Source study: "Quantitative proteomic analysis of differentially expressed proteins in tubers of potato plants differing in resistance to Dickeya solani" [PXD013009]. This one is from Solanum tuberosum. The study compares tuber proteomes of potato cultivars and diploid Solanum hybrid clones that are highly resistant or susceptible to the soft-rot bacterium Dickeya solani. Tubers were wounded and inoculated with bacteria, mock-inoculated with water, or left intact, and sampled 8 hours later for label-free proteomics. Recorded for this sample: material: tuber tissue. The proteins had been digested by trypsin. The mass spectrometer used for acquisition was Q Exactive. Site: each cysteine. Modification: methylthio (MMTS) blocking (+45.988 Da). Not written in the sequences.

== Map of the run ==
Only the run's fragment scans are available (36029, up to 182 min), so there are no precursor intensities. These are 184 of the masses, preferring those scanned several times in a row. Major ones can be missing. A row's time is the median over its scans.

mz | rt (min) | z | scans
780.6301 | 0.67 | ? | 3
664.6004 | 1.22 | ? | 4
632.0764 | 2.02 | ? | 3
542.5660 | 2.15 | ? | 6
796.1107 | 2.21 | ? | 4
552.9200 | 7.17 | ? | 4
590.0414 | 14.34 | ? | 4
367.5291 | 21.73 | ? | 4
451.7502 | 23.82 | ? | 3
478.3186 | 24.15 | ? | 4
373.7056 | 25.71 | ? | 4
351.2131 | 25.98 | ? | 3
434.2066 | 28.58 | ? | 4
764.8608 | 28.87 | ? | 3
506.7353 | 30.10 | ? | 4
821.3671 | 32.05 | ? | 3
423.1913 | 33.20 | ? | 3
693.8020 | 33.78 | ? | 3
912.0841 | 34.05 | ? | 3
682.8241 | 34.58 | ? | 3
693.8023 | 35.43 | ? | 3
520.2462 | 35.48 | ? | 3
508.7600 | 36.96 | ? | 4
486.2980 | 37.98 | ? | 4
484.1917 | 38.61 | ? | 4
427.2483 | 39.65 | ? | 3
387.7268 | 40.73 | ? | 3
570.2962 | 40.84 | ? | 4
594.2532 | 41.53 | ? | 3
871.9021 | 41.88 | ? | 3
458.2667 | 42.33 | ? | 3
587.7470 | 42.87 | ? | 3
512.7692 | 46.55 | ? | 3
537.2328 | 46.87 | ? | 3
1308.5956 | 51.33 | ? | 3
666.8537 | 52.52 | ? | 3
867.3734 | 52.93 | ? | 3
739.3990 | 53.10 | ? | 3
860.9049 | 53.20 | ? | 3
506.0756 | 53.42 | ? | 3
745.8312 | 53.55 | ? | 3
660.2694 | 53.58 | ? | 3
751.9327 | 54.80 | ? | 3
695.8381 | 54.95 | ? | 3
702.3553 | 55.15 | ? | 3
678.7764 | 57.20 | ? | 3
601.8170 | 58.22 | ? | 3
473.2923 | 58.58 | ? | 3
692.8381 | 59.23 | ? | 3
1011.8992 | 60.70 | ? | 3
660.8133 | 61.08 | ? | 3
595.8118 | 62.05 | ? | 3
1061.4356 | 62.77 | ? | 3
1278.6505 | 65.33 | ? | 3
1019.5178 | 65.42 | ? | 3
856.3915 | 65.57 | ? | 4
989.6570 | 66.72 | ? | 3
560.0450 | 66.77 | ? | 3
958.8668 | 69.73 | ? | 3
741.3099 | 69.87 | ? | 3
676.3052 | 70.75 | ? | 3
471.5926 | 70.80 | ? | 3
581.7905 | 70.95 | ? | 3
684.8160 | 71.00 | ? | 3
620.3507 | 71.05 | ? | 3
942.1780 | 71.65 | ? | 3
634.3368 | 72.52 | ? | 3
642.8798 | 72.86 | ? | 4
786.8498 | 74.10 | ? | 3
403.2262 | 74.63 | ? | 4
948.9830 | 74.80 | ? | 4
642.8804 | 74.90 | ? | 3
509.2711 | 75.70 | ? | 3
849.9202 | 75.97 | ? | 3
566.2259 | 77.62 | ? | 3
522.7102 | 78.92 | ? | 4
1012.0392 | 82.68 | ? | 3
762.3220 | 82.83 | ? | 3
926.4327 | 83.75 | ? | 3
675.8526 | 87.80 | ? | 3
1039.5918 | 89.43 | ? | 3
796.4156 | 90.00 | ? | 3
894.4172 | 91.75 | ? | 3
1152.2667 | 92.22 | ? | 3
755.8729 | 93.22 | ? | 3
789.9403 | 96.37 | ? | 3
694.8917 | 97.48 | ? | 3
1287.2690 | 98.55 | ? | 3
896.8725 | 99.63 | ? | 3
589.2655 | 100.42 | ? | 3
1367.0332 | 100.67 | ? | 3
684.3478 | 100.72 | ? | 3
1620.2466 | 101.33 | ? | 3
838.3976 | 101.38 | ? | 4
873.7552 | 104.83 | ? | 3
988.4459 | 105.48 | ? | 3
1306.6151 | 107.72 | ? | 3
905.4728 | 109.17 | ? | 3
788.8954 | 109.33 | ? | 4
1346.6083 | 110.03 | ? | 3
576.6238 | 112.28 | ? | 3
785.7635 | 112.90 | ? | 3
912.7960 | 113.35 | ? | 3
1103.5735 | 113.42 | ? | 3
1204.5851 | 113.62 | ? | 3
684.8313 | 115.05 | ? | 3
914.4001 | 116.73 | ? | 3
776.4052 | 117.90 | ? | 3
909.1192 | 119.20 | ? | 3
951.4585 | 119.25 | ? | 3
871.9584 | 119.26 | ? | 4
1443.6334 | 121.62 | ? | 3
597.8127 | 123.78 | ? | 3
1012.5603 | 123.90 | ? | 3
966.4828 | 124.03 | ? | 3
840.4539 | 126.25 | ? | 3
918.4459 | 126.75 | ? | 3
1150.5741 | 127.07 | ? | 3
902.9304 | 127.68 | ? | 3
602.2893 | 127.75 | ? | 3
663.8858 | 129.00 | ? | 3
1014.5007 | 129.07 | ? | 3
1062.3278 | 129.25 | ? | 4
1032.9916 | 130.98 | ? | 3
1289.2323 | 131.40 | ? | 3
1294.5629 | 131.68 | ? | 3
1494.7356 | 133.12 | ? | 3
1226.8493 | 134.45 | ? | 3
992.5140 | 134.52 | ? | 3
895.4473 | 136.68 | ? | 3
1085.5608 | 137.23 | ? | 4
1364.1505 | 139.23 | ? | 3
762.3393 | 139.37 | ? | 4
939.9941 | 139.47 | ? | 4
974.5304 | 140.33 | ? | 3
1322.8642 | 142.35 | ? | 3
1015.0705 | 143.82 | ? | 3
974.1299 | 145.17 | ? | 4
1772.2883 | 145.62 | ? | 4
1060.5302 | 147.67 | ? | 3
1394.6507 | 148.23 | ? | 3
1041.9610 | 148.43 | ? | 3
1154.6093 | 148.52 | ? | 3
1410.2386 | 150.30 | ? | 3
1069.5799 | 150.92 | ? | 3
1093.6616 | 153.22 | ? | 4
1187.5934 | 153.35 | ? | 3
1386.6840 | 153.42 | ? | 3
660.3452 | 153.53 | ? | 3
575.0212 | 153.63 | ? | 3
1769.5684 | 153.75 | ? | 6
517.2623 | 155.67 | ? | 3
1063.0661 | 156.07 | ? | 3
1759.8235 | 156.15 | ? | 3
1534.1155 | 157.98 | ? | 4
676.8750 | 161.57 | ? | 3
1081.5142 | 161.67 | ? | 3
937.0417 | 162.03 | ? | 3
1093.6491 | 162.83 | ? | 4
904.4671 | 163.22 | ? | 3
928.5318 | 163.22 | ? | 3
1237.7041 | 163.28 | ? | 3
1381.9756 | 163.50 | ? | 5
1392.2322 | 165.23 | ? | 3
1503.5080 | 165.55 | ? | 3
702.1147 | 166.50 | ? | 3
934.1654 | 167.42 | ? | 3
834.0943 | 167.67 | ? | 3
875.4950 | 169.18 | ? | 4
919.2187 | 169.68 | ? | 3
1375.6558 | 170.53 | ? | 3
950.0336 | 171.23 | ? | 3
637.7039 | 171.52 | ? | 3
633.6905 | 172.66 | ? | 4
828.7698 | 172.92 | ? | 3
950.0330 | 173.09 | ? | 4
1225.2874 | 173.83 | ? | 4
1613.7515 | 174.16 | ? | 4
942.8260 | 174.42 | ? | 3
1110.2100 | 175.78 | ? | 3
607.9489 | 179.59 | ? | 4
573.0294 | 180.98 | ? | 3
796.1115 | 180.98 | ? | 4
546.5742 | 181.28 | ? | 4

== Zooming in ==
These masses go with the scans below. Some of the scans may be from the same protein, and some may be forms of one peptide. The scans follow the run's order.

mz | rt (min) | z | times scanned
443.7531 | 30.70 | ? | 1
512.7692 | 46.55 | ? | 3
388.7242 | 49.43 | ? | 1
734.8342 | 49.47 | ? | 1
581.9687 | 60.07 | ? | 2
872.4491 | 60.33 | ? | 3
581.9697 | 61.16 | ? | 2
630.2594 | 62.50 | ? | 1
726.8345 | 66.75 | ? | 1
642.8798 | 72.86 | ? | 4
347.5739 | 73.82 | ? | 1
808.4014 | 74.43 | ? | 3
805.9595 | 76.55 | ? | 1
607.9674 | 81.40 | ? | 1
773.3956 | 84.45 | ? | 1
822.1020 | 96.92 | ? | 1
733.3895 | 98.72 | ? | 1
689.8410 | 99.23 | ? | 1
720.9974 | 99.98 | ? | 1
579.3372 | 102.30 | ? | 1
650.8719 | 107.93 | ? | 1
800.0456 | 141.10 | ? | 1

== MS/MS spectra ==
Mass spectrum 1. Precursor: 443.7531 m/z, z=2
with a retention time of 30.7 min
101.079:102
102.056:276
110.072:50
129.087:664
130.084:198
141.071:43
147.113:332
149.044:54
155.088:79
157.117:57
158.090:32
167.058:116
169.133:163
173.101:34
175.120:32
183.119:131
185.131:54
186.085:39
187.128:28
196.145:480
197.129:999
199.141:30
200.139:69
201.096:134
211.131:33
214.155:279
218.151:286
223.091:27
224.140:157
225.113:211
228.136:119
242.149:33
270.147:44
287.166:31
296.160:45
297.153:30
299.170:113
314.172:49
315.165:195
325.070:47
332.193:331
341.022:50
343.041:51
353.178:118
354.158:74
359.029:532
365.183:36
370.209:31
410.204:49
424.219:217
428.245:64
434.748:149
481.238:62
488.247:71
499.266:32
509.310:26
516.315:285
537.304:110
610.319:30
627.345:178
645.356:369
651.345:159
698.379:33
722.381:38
Ions assigned:
mz,ion
147.113,y1
218.151,y2
332.193,y3
516.315,y5
645.356,y6
242.149,b2
130.084,y1-NH3
200.139,y2-H2O
315.165,y3-NH3
627.345,y6-H2O
224.140,b2-H2O
353.178,b3-H2O
424.219,b4-H2O
537.304,b5-H2O
651.345,b6-H2O
722.381,b7-H2O
214.155,a2
434.748,parent-H2O++
296.160,internal IEA-H2O
299.170,internal ALN
314.172,internal IEA
370.209,internal ALNA
102.056,Imm-E
Shortlist:
1) QIEALNAK | fair
Protein: UTP--glucose-1-phosphate uridylyltransferase (P19595), if the peptide is right

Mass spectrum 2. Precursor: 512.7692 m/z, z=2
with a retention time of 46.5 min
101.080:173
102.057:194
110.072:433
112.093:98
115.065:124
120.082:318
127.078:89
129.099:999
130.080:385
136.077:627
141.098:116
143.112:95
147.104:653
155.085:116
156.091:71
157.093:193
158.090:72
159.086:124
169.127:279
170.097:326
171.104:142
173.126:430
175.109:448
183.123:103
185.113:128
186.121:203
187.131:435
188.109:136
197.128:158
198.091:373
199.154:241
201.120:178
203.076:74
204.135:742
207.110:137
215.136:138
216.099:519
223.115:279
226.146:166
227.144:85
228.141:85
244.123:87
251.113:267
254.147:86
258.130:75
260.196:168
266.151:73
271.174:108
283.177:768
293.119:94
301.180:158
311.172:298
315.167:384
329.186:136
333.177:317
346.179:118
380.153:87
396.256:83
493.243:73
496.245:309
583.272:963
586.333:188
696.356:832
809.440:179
Ions assigned:
mz,ion
204.135,y2
333.177,y3
496.245,y4
583.272,y5
696.356,y6
809.440,y7
216.099,b3
329.186,b4
315.167,y3-H2O
198.091,b3-H2O
311.172,b4-H2O
136.077,Imm-Y
Shortlist:
1) GGTLISYEGK | firm
Protein: UTP--glucose-1-phosphate uridylyltransferase (P19595)

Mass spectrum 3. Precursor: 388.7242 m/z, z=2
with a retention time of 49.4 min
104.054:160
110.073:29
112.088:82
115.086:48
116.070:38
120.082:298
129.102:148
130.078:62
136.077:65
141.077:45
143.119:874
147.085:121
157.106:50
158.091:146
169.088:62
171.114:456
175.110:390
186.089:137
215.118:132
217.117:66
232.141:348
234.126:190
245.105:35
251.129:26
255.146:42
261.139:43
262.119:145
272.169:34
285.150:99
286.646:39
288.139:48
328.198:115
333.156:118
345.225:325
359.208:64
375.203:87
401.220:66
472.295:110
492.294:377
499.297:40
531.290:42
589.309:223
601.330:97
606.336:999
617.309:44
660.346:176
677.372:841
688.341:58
Ions assigned:
mz,ion
232.141,y2
345.225,y3
492.294,y4
606.336,y5
677.372,y6
171.114,b2
158.091,y1-NH3
328.198,y3-NH3
589.309,y5-NH3
660.346,y6-NH3
143.119,a2
186.089,internal AN
234.126,internal NF-CO
262.119,internal NF
333.156,internal ANF
375.203,internal NFL
112.088,Imm-R-NH3
120.082,Imm-F
Shortlist:
1) VANFLGR | firm
Protein: UTP--glucose-1-phosphate uridylyltransferase (P19595)

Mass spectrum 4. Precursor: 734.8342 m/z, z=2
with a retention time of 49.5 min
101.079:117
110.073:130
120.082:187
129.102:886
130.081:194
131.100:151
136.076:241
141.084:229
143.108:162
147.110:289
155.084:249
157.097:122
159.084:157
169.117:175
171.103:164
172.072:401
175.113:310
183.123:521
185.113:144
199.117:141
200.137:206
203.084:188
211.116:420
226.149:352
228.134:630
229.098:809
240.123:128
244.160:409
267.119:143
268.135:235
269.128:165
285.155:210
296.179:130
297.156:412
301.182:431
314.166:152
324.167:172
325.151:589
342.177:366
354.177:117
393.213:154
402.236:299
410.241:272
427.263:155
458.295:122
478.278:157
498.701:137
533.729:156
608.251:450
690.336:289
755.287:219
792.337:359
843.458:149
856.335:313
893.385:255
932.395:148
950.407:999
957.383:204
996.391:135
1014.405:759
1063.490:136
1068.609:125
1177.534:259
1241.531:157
Ions assigned:
mz,ion
147.110,y1
301.182,y3
402.236,y4
608.251,y6
755.287,y7
856.335,y8
957.383,y9
1014.405,y10
1241.531,y13
228.134,b2
285.155,b3
342.177,b4
129.102,y1-H2O
792.337,y8-CH4SO
893.385,y9-CH4SO
950.407,y10-CH4SO
996.391,y10-H2O
498.701,y10-H2O++
1063.490,y11-CH4SO
1177.534,y13-CH4SO
324.167,b4-H2O
325.151,b4-NH3
200.137,a2
Shortlist:
1) LNGGLGTTM(ox)GCTGPK | firm
Protein: UTP--glucose-1-phosphate uridylyltransferase (P19595)

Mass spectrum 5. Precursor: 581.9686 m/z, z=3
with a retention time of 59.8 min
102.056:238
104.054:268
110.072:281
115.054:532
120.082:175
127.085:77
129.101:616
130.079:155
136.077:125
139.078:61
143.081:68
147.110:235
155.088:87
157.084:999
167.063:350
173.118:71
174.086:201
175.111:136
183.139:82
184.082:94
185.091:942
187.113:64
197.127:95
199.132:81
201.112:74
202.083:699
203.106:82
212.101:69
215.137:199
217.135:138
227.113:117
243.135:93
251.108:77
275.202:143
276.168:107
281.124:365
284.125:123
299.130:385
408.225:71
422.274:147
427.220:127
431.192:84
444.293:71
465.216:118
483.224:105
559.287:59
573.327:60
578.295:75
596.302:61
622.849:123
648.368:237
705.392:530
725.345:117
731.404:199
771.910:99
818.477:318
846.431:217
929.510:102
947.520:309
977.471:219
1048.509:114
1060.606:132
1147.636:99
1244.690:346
Ions assigned:
mz,ion
147.110,y1
422.274,y3
276.168,y4++
648.368,y5
705.392,y6
818.477,y7
947.520,y8
1060.606,y9
1147.636,y10
1244.690,y11
622.849,y11++
771.910,y14++
202.083,b2
299.130,b3
129.101,y1-H2O
929.510,y8-H2O
281.124,b3-H2O
174.086,a2
284.125,internal GPE
427.220,internal PSIE
431.192,internal GPEF
596.302,internal PSNPSI
102.056,Imm-E
120.082,Imm-F
Shortlist:
1) SNPSNPSIELGPEFKK | firm
Protein: UTP--glucose-1-phosphate uridylyltransferase (P19595)

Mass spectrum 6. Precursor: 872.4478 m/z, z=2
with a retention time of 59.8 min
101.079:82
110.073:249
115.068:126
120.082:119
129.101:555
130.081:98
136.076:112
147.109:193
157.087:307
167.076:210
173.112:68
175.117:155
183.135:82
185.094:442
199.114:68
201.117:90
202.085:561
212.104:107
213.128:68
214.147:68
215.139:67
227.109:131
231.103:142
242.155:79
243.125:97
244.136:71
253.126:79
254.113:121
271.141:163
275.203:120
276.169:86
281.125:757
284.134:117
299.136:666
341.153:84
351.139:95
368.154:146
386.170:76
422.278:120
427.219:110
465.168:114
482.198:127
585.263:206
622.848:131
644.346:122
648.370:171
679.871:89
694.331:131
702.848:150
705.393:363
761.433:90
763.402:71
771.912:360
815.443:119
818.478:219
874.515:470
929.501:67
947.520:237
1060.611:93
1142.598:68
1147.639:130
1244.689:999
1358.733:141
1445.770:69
The same neutral mass as scan 5, in a different charge state and at about the same time. The peaks in common include that scan's y6, y7, y8, y9, y10, y11, y11++ and y14++.
Ions assigned:
mz,ion
422.278,y3
648.370,y5
705.393,y6
818.478,y7
947.520,y8
1060.611,y9
1147.639,y10
1244.689,y11
622.848,y11++
1358.733,y12
679.871,y12++
1445.770,y13
771.912,y14++
202.085,b2
299.136,b3
386.170,b4
129.101,y1-H2O
929.501,y8-H2O
763.402,y14-NH3++
281.125,b3-H2O
368.154,b4-H2O
482.198,b5-H2O
271.141,a3
185.094,internal PS
212.104,internal NP
276.169,internal FK
427.219,internal PSIE
120.082,Imm-F
Shortlist:
1) SNPSNPSIELGPEFKK | firm
Protein: UTP--glucose-1-phosphate uridylyltransferase (P19595)

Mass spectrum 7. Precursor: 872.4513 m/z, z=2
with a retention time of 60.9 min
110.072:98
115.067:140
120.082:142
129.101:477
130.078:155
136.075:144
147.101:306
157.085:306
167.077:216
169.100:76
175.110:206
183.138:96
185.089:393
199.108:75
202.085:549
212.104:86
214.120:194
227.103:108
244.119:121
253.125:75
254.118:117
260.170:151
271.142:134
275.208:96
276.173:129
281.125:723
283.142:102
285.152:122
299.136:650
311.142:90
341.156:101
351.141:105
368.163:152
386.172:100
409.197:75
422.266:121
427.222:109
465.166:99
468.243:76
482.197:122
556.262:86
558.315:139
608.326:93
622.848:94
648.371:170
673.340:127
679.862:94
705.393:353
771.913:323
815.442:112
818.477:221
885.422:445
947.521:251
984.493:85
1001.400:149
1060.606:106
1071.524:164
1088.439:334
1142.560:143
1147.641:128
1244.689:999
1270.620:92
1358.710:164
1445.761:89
Same neutral mass as scan 5, in a different charge state. Recurring here: scan 5's y6, y7, y8, y9, y10, y11, y11++ and y14++.
Ions assigned:
mz,ion
275.208,y2
648.371,y5
705.393,y6
818.477,y7
947.521,y8
1060.606,y9
1147.641,y10
1244.689,y11
622.848,y11++
1445.761,y13
771.913,y14++
202.085,b2
299.136,b3
386.172,b4
129.101,y1-H2O
281.125,b3-H2O
482.197,b5-H2O
271.142,a3
199.108,internal PE-CO
212.104,internal NP
227.103,internal PE
276.173,internal FK
427.222,internal PSIE
120.082,Imm-F
Shortlist:
1) SNPSNPSIELGPEFKK | firm
Protein: UTP--glucose-1-phosphate uridylyltransferase (P19595)

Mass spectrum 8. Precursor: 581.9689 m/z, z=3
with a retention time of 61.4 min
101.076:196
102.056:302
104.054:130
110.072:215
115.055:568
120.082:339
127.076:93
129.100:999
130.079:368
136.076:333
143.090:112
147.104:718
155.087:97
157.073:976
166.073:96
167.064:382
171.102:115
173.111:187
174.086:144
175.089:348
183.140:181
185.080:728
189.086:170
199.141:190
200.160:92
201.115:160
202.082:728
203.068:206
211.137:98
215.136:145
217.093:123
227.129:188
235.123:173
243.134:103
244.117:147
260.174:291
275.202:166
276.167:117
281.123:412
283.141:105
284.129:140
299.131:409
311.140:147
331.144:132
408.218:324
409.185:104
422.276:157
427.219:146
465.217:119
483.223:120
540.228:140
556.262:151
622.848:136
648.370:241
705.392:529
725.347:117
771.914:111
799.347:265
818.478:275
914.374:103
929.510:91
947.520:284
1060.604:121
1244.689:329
The same precursor as scan 5, but 2 min later. Shared peaks include that scan's y5, y6, y7, y8, y9, y11, y11++ and y14++.
Ions assigned:
mz,ion
422.276,y3
648.370,y5
705.392,y6
818.478,y7
947.520,y8
1060.604,y9
1244.689,y11
622.848,y11++
771.914,y14++
202.082,b2
299.131,b3
929.510,y8-H2O
281.123,b3-H2O
174.086,a2
427.219,internal PSIE
483.223,internal PSNPS
102.056,Imm-E
120.082,Imm-F
Shortlist:
1) SNPSNPSIELGPEFKK | firm
Protein: UTP--glucose-1-phosphate uridylyltransferase (P19595)

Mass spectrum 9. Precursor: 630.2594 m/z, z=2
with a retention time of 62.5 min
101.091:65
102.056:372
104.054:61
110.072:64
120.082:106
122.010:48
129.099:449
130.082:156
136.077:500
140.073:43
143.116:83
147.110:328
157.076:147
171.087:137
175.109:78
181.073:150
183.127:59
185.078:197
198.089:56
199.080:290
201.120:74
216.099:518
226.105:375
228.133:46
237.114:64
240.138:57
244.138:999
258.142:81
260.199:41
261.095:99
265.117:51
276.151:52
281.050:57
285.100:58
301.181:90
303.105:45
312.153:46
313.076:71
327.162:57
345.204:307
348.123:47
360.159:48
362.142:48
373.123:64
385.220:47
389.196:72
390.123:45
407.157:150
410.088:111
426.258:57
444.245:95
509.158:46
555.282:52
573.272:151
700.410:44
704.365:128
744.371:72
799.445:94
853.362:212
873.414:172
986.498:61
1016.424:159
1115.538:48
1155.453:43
Ions assigned:
mz,ion
704.365,y6
853.362,y7
1016.424,y8
407.157,b3
390.123,b3-NH3
216.099,a2
360.159,internal MEV
410.088,internal CME
509.158,internal CMEV
102.056,Imm-E
104.054,Imm-M
136.077,Imm-Y
Shortlist:
1) NEYCMEVTPK | tentative
Protein: UTP--glucose-1-phosphate uridylyltransferase (P19595), if the peptide is right

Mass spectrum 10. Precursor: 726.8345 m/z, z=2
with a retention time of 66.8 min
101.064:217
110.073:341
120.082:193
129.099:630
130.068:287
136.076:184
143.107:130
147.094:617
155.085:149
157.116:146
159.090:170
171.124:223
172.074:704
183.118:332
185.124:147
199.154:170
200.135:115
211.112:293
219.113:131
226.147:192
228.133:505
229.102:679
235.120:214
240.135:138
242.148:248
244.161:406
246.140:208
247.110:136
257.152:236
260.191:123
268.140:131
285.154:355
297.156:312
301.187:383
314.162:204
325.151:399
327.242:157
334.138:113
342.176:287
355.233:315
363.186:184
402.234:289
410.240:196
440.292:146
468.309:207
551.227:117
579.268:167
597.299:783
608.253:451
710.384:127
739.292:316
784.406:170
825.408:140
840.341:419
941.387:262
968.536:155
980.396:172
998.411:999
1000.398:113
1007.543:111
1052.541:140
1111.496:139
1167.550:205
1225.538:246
Against scan 4, this peptide measures about 16.00 Da lighter. The peaks in common include that scan's b2, b3, b4, y3, y4 and y6. Moved by the same mass: that scan's y7 to 739.292, y8 to 840.341, y9 to 941.387, y10 to 998.411, y13 to 1225.538.
Ions assigned:
mz,ion
301.187,y3
402.234,y4
551.227,y5
608.253,y6
739.292,y7
840.341,y8
941.387,y9
998.411,y10
1111.496,y11
1225.538,y13
228.133,b2
285.154,b3
342.176,b4
980.396,y10-H2O
325.151,b4-NH3
200.135,a2
Shortlist:
1) LNGGLGTTMGCTGPK | firm
Protein: UTP--glucose-1-phosphate uridylyltransferase (P19595)

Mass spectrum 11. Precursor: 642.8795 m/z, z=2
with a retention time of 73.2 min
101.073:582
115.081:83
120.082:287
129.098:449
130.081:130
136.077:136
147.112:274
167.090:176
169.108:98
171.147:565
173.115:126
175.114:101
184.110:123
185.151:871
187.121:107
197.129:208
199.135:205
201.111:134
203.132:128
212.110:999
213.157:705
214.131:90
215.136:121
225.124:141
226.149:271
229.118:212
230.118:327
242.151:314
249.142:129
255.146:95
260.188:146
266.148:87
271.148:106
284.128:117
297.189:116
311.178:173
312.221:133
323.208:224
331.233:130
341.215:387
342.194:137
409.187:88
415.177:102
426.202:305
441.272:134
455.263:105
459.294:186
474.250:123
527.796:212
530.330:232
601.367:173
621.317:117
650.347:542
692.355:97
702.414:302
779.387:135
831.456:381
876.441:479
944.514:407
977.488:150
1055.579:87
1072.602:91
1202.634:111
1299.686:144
Ions assigned:
mz,ion
147.112,y1
331.233,y3
459.294,y5
530.330,y6
601.367,y7
702.414,y8
831.456,y9
1072.602,y11
213.157,b2
341.215,b3
1055.579,y11-NH3
527.796,y11-H2O++
323.208,b3-H2O
Shortlist:
1) VLQLETAAGAAIK | firm
Protein: UTP--glucose-1-phosphate uridylyltransferase (P19595)

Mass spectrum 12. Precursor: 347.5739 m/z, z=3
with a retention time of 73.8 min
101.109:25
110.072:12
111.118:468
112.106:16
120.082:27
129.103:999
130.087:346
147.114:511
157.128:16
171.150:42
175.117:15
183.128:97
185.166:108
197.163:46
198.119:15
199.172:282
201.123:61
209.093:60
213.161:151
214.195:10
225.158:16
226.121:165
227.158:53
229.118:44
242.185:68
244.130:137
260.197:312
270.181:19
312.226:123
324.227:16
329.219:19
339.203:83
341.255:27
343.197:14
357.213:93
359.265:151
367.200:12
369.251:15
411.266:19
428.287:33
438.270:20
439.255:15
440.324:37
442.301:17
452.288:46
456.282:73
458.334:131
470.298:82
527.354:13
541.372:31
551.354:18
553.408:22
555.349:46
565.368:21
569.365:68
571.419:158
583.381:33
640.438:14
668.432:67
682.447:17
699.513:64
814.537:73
Ions assigned:
mz,ion
147.114,y1
260.197,y2
359.265,y3
458.334,y4
571.419,y5
699.513,y6
814.537,y7
470.298,b4
583.381,b5
682.447,b6
129.103,y1-H2O
130.087,y1-NH3
242.185,y2-H2O
341.255,y3-H2O
440.324,y4-H2O
452.288,b4-H2O
565.368,b5-H2O
442.301,a4
312.226,internal LVV
357.213,internal LDK
456.282,internal DKLV
101.109,Imm-K
Shortlist:
1) LLDKLVVLK | firm
Protein: UTP--glucose-1-phosphate uridylyltransferase (P19595)

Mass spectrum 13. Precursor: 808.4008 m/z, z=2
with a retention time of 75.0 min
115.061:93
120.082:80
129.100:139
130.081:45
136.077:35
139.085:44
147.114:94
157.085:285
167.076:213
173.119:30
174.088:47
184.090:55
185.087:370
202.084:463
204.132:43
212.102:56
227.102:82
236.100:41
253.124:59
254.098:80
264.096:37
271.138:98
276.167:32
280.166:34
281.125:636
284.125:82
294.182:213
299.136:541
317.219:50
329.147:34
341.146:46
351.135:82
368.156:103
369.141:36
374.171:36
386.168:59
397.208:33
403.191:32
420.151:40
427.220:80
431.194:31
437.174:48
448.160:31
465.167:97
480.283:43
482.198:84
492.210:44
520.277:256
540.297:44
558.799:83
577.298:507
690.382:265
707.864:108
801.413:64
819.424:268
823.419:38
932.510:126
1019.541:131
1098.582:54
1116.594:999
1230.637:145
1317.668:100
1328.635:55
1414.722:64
Compared with scan 6, the neutral mass is about 128.09 Da lighter. Recurring here: that scan's b2, b3 and b4. Moved by the same mass: scan 6's y3 to 294.182 (y2 here), y5 to 520.277 (y4 here), y6 to 577.298 (y5 here), y7 to 690.382 (y6 here), y8 to 819.424 (y7 here).
Ions assigned:
mz,ion
147.114,y1
294.182,y2
520.277,y4
577.298,y5
690.382,y6
819.424,y7
932.510,y8
1019.541,y9
1116.594,y10
558.799,y10++
1230.637,y11
1317.668,y12
1414.722,y13
707.864,y13++
202.084,b2
299.136,b3
386.168,b4
801.413,y7-H2O
1098.582,y10-H2O
281.125,b3-H2O
368.156,b4-H2O
369.141,b4-NH3
482.198,b5-H2O
174.088,a2
271.138,a3
212.102,internal NP
227.102,internal PE
284.125,internal GPE
374.171,internal PEF
397.208,internal ELGP
427.220,internal PSIE
431.194,internal GPEF
120.082,Imm-F
Shortlist:
1) SNPSNPSIELGPEFK | firm
Protein: UTP--glucose-1-phosphate uridylyltransferase (P19595)

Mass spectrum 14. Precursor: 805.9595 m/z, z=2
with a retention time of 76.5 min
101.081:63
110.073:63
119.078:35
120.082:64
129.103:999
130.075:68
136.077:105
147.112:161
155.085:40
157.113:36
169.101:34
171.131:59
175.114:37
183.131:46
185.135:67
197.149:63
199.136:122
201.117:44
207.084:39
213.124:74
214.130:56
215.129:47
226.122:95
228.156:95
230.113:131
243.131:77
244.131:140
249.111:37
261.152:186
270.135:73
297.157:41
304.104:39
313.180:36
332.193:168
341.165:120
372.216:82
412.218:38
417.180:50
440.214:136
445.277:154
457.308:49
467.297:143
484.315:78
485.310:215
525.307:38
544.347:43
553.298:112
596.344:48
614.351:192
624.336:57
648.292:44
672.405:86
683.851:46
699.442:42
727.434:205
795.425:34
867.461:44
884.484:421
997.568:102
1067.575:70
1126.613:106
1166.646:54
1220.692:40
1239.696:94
Ions assigned:
mz,ion
147.112,y1
332.193,y3
445.277,y4
544.347,y5
672.405,y7
884.484,y9
997.568,y10
1126.613,y11
1239.696,y12
244.131,b3
485.310,b5
614.351,b6
727.434,b7
1067.575,b11
1166.646,b12
129.103,y1-H2O
867.461,y9-NH3
467.297,b5-H2O
596.344,b6-H2O
699.442,a7
440.214,internal PDGAV
484.315,internal KLEI
553.298,internal PDGAVI
Shortlist:
1) SGVKLEIPDGAVIANK | firm
Protein: UTP--glucose-1-phosphate uridylyltransferase (P19595)

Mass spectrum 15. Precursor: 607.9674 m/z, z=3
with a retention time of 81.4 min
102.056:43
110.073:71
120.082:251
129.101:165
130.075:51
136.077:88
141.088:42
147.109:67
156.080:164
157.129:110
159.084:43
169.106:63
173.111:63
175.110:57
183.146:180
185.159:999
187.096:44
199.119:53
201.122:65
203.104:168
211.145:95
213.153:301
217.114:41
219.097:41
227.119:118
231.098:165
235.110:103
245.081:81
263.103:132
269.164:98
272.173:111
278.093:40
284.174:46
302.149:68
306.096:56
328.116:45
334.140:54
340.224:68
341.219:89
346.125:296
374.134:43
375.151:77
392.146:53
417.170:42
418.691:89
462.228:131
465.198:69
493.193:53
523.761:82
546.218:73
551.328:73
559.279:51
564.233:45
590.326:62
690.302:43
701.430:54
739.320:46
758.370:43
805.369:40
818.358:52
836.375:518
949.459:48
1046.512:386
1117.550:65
Ions assigned:
mz,ion
462.228,y5
590.326,y6
739.320,y7
836.375,y8
418.691,y8++
949.459,y9
1046.512,y10
523.761,y10++
1117.550,y11
559.279,y11++
805.369,y15++
129.101,y1-H2O
818.358,y8-H2O
758.370,b7-H2O
328.116,internal TED-H2O
334.140,internal DFA
346.125,internal TED
374.134,internal EDF-H2O
375.151,internal PCK
392.146,internal EDF
493.193,internal TEDF
546.218,internal PCKGN
102.056,Imm-E
120.082,Imm-F
Shortlist:
1) LVTEDFAPLPCKGNSGK | firm
Protein: UTP--glucose-1-phosphate uridylyltransferase (P19595)

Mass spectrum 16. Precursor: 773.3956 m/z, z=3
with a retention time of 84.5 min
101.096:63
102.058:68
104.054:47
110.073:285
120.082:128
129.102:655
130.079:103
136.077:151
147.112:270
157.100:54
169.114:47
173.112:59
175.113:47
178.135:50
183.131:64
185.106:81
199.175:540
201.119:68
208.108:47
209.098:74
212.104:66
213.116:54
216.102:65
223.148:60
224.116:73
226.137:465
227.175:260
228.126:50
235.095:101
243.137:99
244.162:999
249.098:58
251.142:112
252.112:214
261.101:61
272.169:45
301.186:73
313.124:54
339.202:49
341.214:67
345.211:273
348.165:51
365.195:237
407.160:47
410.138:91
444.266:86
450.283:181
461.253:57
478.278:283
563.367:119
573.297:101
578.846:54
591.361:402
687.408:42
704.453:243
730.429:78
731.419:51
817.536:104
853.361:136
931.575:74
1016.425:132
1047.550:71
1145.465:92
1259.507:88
Ions assigned:
mz,ion
147.112,y1
244.162,y2
345.211,y3
173.112,y3++
853.361,y7
1016.425,y8
1145.465,y9
1259.507,y10
227.175,b2
341.214,b3
478.278,b4
591.361,b5
704.453,b6
817.536,b7
931.575,b8
129.102,y1-H2O
461.253,b4-NH3
687.408,b6-NH3
578.846,b10-NH3++
450.283,a4
563.367,a5
365.195,internal LNH
104.054,Imm-M
110.073,Imm-H
136.077,Imm-Y
Shortlist:
1) ILNHLILNKNEYCMEVTPK | firm
Protein: UTP--glucose-1-phosphate uridylyltransferase (P19595)

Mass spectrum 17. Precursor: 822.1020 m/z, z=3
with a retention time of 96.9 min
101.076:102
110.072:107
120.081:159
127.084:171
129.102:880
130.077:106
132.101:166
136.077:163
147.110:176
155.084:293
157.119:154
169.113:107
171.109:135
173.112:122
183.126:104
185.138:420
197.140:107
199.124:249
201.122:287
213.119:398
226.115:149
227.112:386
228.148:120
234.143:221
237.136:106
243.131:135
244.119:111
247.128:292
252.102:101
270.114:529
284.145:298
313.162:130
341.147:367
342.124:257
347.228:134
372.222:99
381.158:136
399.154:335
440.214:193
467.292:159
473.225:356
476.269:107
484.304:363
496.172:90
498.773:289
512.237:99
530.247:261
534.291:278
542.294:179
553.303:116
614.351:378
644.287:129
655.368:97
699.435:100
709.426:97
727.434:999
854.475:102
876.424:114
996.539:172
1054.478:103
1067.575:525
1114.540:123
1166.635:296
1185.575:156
Against scan 14, the neutral mass is about 853.38 Da heavier. Shared peaks include scan 14's b6, b7, b11 and b12. Moved by the same mass: that scan's y3 to 1185.575 (y11 here).
Ions assigned:
mz,ion
132.101,y1
247.128,y2
473.225,y4
530.247,y5
644.287,y6
1114.540,y10
1185.575,y11
372.222,b4
614.351,b6
727.434,b7
996.539,b10
498.773,b10++
1067.575,b11
534.291,b11++
1166.635,b12
854.475,b17++
512.237,y5-H2O
709.426,b7-H2O
341.147,internal PDGA
399.154,internal GPED
440.214,internal PDGAV
553.303,internal PDGAVI
Shortlist:
1) SGVKLEIPDGAVIANKDINGPEDI | firm
Protein: UTP--glucose-1-phosphate uridylyltransferase (P19595)

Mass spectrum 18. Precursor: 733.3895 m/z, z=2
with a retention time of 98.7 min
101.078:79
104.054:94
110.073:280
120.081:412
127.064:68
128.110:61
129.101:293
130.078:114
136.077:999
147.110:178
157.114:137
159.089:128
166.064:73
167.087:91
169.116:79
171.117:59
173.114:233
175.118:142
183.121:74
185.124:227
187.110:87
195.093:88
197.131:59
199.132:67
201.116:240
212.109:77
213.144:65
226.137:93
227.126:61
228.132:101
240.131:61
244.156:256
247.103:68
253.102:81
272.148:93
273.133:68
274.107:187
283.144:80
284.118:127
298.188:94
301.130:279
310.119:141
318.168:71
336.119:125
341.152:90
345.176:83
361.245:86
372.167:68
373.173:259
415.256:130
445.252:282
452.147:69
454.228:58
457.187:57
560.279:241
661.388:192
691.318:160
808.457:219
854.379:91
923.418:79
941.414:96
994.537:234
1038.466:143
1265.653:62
Ions assigned:
mz,ion
361.245,y3
661.388,y7
808.457,y8
994.537,y9
1265.653,y12
373.173,b4
129.101,y1-H2O
240.131,b3-H2O
454.228,b5-H2O
345.176,a4
120.081,Imm-F
Shortlist:
1) VTGDVWFGSGVTLK | firm
Protein: UTP--glucose-1-phosphate uridylyltransferase (P19595)

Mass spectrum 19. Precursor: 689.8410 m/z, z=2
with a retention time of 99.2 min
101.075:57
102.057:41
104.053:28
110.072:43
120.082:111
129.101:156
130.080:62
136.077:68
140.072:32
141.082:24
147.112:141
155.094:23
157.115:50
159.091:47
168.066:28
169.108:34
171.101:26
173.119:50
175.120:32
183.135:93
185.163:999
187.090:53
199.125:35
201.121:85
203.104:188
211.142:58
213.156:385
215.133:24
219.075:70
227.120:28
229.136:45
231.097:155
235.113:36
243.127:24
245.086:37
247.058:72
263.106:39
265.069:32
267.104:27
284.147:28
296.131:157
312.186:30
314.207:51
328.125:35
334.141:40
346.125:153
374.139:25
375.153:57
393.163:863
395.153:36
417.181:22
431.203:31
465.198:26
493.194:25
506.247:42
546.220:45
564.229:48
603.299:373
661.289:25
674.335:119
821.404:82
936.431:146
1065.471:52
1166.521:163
Compared with scan 15, the neutral mass is about 443.21 Da lighter. Moved by the same mass: scan 15's y6 to 147.112 (y1 here), y8 to 393.163 (y3 here), y9 to 506.247 (y4 here), y10 to 603.299 (y5 here), y11 to 674.335 (y6 here).
Ions assigned:
mz,ion
147.112,y1
393.163,y3
506.247,y4
603.299,y5
674.335,y6
821.404,y7
936.431,y8
1065.471,y9
1166.521,y10
314.207,b3
129.101,y1-H2O
375.153,y3-H2O
185.163,a2
201.121,internal VT
203.104,internal TE-CO
211.142,internal PL
231.097,internal TE
247.058,internal PC
334.141,internal DFA
346.125,internal TED
493.194,internal TEDF
120.082,Imm-F
Shortlist:
1) LVTEDFAPLPCK | firm
Protein: UTP--glucose-1-phosphate uridylyltransferase (P19595)

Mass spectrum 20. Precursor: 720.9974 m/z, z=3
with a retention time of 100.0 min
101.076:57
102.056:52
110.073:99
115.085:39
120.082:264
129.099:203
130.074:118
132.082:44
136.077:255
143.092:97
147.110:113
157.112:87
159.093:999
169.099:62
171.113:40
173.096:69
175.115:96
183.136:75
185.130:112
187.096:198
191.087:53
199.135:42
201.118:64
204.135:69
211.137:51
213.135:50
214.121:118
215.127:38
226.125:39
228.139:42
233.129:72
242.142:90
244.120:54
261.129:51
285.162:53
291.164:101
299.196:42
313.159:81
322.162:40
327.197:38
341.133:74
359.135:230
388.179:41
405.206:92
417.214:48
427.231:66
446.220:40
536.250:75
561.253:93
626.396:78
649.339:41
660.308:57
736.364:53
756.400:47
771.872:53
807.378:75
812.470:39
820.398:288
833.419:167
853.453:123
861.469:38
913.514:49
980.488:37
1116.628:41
Ions assigned:
mz,ion
204.135,y2
291.164,y3
405.206,y4
536.250,y5
649.339,y6
736.364,y7
833.419,y8
417.214,y8++
980.488,y9
771.872,y15++
820.398,y16++
359.135,b3
388.179,y4-NH3
110.073,Imm-H
120.082,Imm-F
136.077,Imm-Y
159.093,Imm-W
Shortlist:
1) DGWYPPGHGDVFPSLMNSGK | firm
Protein: UTP--glucose-1-phosphate uridylyltransferase (P19595)

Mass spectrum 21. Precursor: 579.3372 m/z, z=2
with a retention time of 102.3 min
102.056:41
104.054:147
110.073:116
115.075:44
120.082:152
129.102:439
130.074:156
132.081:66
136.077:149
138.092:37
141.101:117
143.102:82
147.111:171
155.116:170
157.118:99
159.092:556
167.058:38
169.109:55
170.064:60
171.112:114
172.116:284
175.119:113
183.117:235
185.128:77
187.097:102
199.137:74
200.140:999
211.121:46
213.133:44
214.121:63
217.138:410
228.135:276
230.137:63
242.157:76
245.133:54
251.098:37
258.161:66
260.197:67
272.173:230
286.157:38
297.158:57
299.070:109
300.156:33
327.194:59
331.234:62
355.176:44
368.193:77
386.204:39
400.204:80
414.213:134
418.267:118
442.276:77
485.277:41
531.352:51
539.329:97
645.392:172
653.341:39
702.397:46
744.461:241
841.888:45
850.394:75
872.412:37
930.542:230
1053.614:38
Ions assigned:
mz,ion
147.111,y1
260.197,y2
331.234,y3
418.267,y4
531.352,y5
645.392,y6
744.461,y7
930.542,y8
228.135,b2
414.213,b3
129.102,y1-H2O
200.140,a2
386.204,internal NLSA
159.092,Imm-W
Shortlist:
1) NLWVNLSAIK | firm
Protein: UTP--glucose-1-phosphate uridylyltransferase (P19595)

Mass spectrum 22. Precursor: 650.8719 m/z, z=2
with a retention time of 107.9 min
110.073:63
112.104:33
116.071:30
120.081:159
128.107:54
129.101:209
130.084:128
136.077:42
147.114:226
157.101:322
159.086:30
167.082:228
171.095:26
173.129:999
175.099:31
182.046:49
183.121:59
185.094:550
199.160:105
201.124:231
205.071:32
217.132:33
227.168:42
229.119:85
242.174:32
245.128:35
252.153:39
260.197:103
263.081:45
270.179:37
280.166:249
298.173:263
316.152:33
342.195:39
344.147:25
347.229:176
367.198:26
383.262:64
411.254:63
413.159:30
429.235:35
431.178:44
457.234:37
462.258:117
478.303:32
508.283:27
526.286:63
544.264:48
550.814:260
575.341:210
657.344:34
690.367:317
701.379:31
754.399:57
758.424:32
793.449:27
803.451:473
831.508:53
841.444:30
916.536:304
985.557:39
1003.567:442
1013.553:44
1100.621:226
Ions assigned:
mz,ion
147.114,y1
260.197,y2
347.229,y3
462.258,y4
575.341,y5
690.367,y6
803.451,y7
916.536,y8
1003.567,y9
1100.621,y10
550.814,y10++
201.124,b2
129.101,y1-H2O
130.084,y1-NH3
985.557,y9-H2O
280.166,b3-H2O
367.198,b4-H2O
173.129,a2
270.179,a3
229.119,internal ID
316.152,internal LDS
344.147,internal DLD
429.235,internal SIID
431.178,internal DLDS
526.286,internal PSIID
Shortlist:
1) SIPSIIDLDSLK | firm
Protein: UTP--glucose-1-phosphate uridylyltransferase (P19595)

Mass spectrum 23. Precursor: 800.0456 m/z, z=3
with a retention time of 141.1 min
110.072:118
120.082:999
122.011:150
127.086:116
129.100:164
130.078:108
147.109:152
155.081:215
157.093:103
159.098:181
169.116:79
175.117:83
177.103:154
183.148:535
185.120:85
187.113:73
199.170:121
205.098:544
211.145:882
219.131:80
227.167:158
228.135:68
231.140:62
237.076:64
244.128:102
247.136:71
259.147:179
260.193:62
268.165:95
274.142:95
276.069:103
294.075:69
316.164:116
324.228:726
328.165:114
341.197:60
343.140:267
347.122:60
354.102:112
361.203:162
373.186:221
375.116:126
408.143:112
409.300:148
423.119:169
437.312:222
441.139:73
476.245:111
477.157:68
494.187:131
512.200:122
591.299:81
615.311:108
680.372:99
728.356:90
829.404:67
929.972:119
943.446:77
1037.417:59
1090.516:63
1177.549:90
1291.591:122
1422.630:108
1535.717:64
Ions assigned:
mz,ion
591.299,y5
728.356,y6
829.404,y7
943.446,y8
1090.516,y9
1177.549,y10
1291.591,y11
1422.630,y12
1535.717,y13
929.972,y16++
205.098,b2
423.119,b4-H2O
177.103,a2
324.228,internal PLL
437.312,internal PLLL
110.072,Imm-H
120.082,Imm-F
Shortlist:
1) FGCSVPLLLMNSFNTHDDTLK | firm
Protein: UTP--glucose-1-phosphate uridylyltransferase (P19595)

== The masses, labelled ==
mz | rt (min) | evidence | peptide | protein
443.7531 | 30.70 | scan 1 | QIEALNAK (uncertain) | UTP--glucose-1-phosphate uridylyltransferase (P19595), if the peptide is right
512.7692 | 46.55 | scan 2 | GGTLISYEGK | UTP--glucose-1-phosphate uridylyltransferase (P19595)
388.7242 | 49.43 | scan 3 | VANFLGR | UTP--glucose-1-phosphate uridylyltransferase (P19595)
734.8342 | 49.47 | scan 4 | LNGGLGTTM(ox)GCTGPK | UTP--glucose-1-phosphate uridylyltransferase (P19595)
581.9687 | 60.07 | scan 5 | SNPSNPSIELGPEFKK | UTP--glucose-1-phosphate uridylyltransferase (P19595)
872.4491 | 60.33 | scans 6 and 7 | SNPSNPSIELGPEFKK | UTP--glucose-1-phosphate uridylyltransferase (P19595)
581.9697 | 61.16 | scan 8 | SNPSNPSIELGPEFKK | UTP--glucose-1-phosphate uridylyltransferase (P19595)
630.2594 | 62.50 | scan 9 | NEYCMEVTPK (uncertain) | UTP--glucose-1-phosphate uridylyltransferase (P19595), if the peptide is right
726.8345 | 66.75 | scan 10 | LNGGLGTTMGCTGPK | UTP--glucose-1-phosphate uridylyltransferase (P19595)
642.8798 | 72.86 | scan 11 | VLQLETAAGAAIK | UTP--glucose-1-phosphate uridylyltransferase (P19595)
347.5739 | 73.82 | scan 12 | LLDKLVVLK | UTP--glucose-1-phosphate uridylyltransferase (P19595)
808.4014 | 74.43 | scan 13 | SNPSNPSIELGPEFK | UTP--glucose-1-phosphate uridylyltransferase (P19595)
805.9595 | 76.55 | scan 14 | SGVKLEIPDGAVIANK | UTP--glucose-1-phosphate uridylyltransferase (P19595)
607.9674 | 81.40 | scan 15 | LVTEDFAPLPCKGNSGK | UTP--glucose-1-phosphate uridylyltransferase (P19595)
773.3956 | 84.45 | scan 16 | ILNHLILNKNEYCMEVTPK | UTP--glucose-1-phosphate uridylyltransferase (P19595)
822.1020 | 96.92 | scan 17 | SGVKLEIPDGAVIANKDINGPEDI | UTP--glucose-1-phosphate uridylyltransferase (P19595)
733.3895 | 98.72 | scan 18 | VTGDVWFGSGVTLK | UTP--glucose-1-phosphate uridylyltransferase (P19595)
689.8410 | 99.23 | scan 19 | LVTEDFAPLPCK | UTP--glucose-1-phosphate uridylyltransferase (P19595)
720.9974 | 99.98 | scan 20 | DGWYPPGHGDVFPSLMNSGK | UTP--glucose-1-phosphate uridylyltransferase (P19595)
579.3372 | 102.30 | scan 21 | NLWVNLSAIK | UTP--glucose-1-phosphate uridylyltransferase (P19595)
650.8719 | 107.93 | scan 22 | SIPSIIDLDSLK | UTP--glucose-1-phosphate uridylyltransferase (P19595)
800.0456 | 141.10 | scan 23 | FGCSVPLLLMNSFNTHDDTLK | UTP--glucose-1-phosphate uridylyltransferase (P19595)

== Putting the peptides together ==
- Scans 2, 3, 4, 5, 6, 7, 8, 10, 11, 12, 13, 14, 15, 16, 17, 18, 19, 20, 21, 22 and 23: 17 peptides of UTP--glucose-1-phosphate uridylyltransferase (P19595). These scans cover residues 83-106, 132-152, 175-211, 239-257, 264-273, 303-312, 336-348, 395-417, 420-445 and 454-477 of its 477 residues. Scans 1 and 9 may belong here too.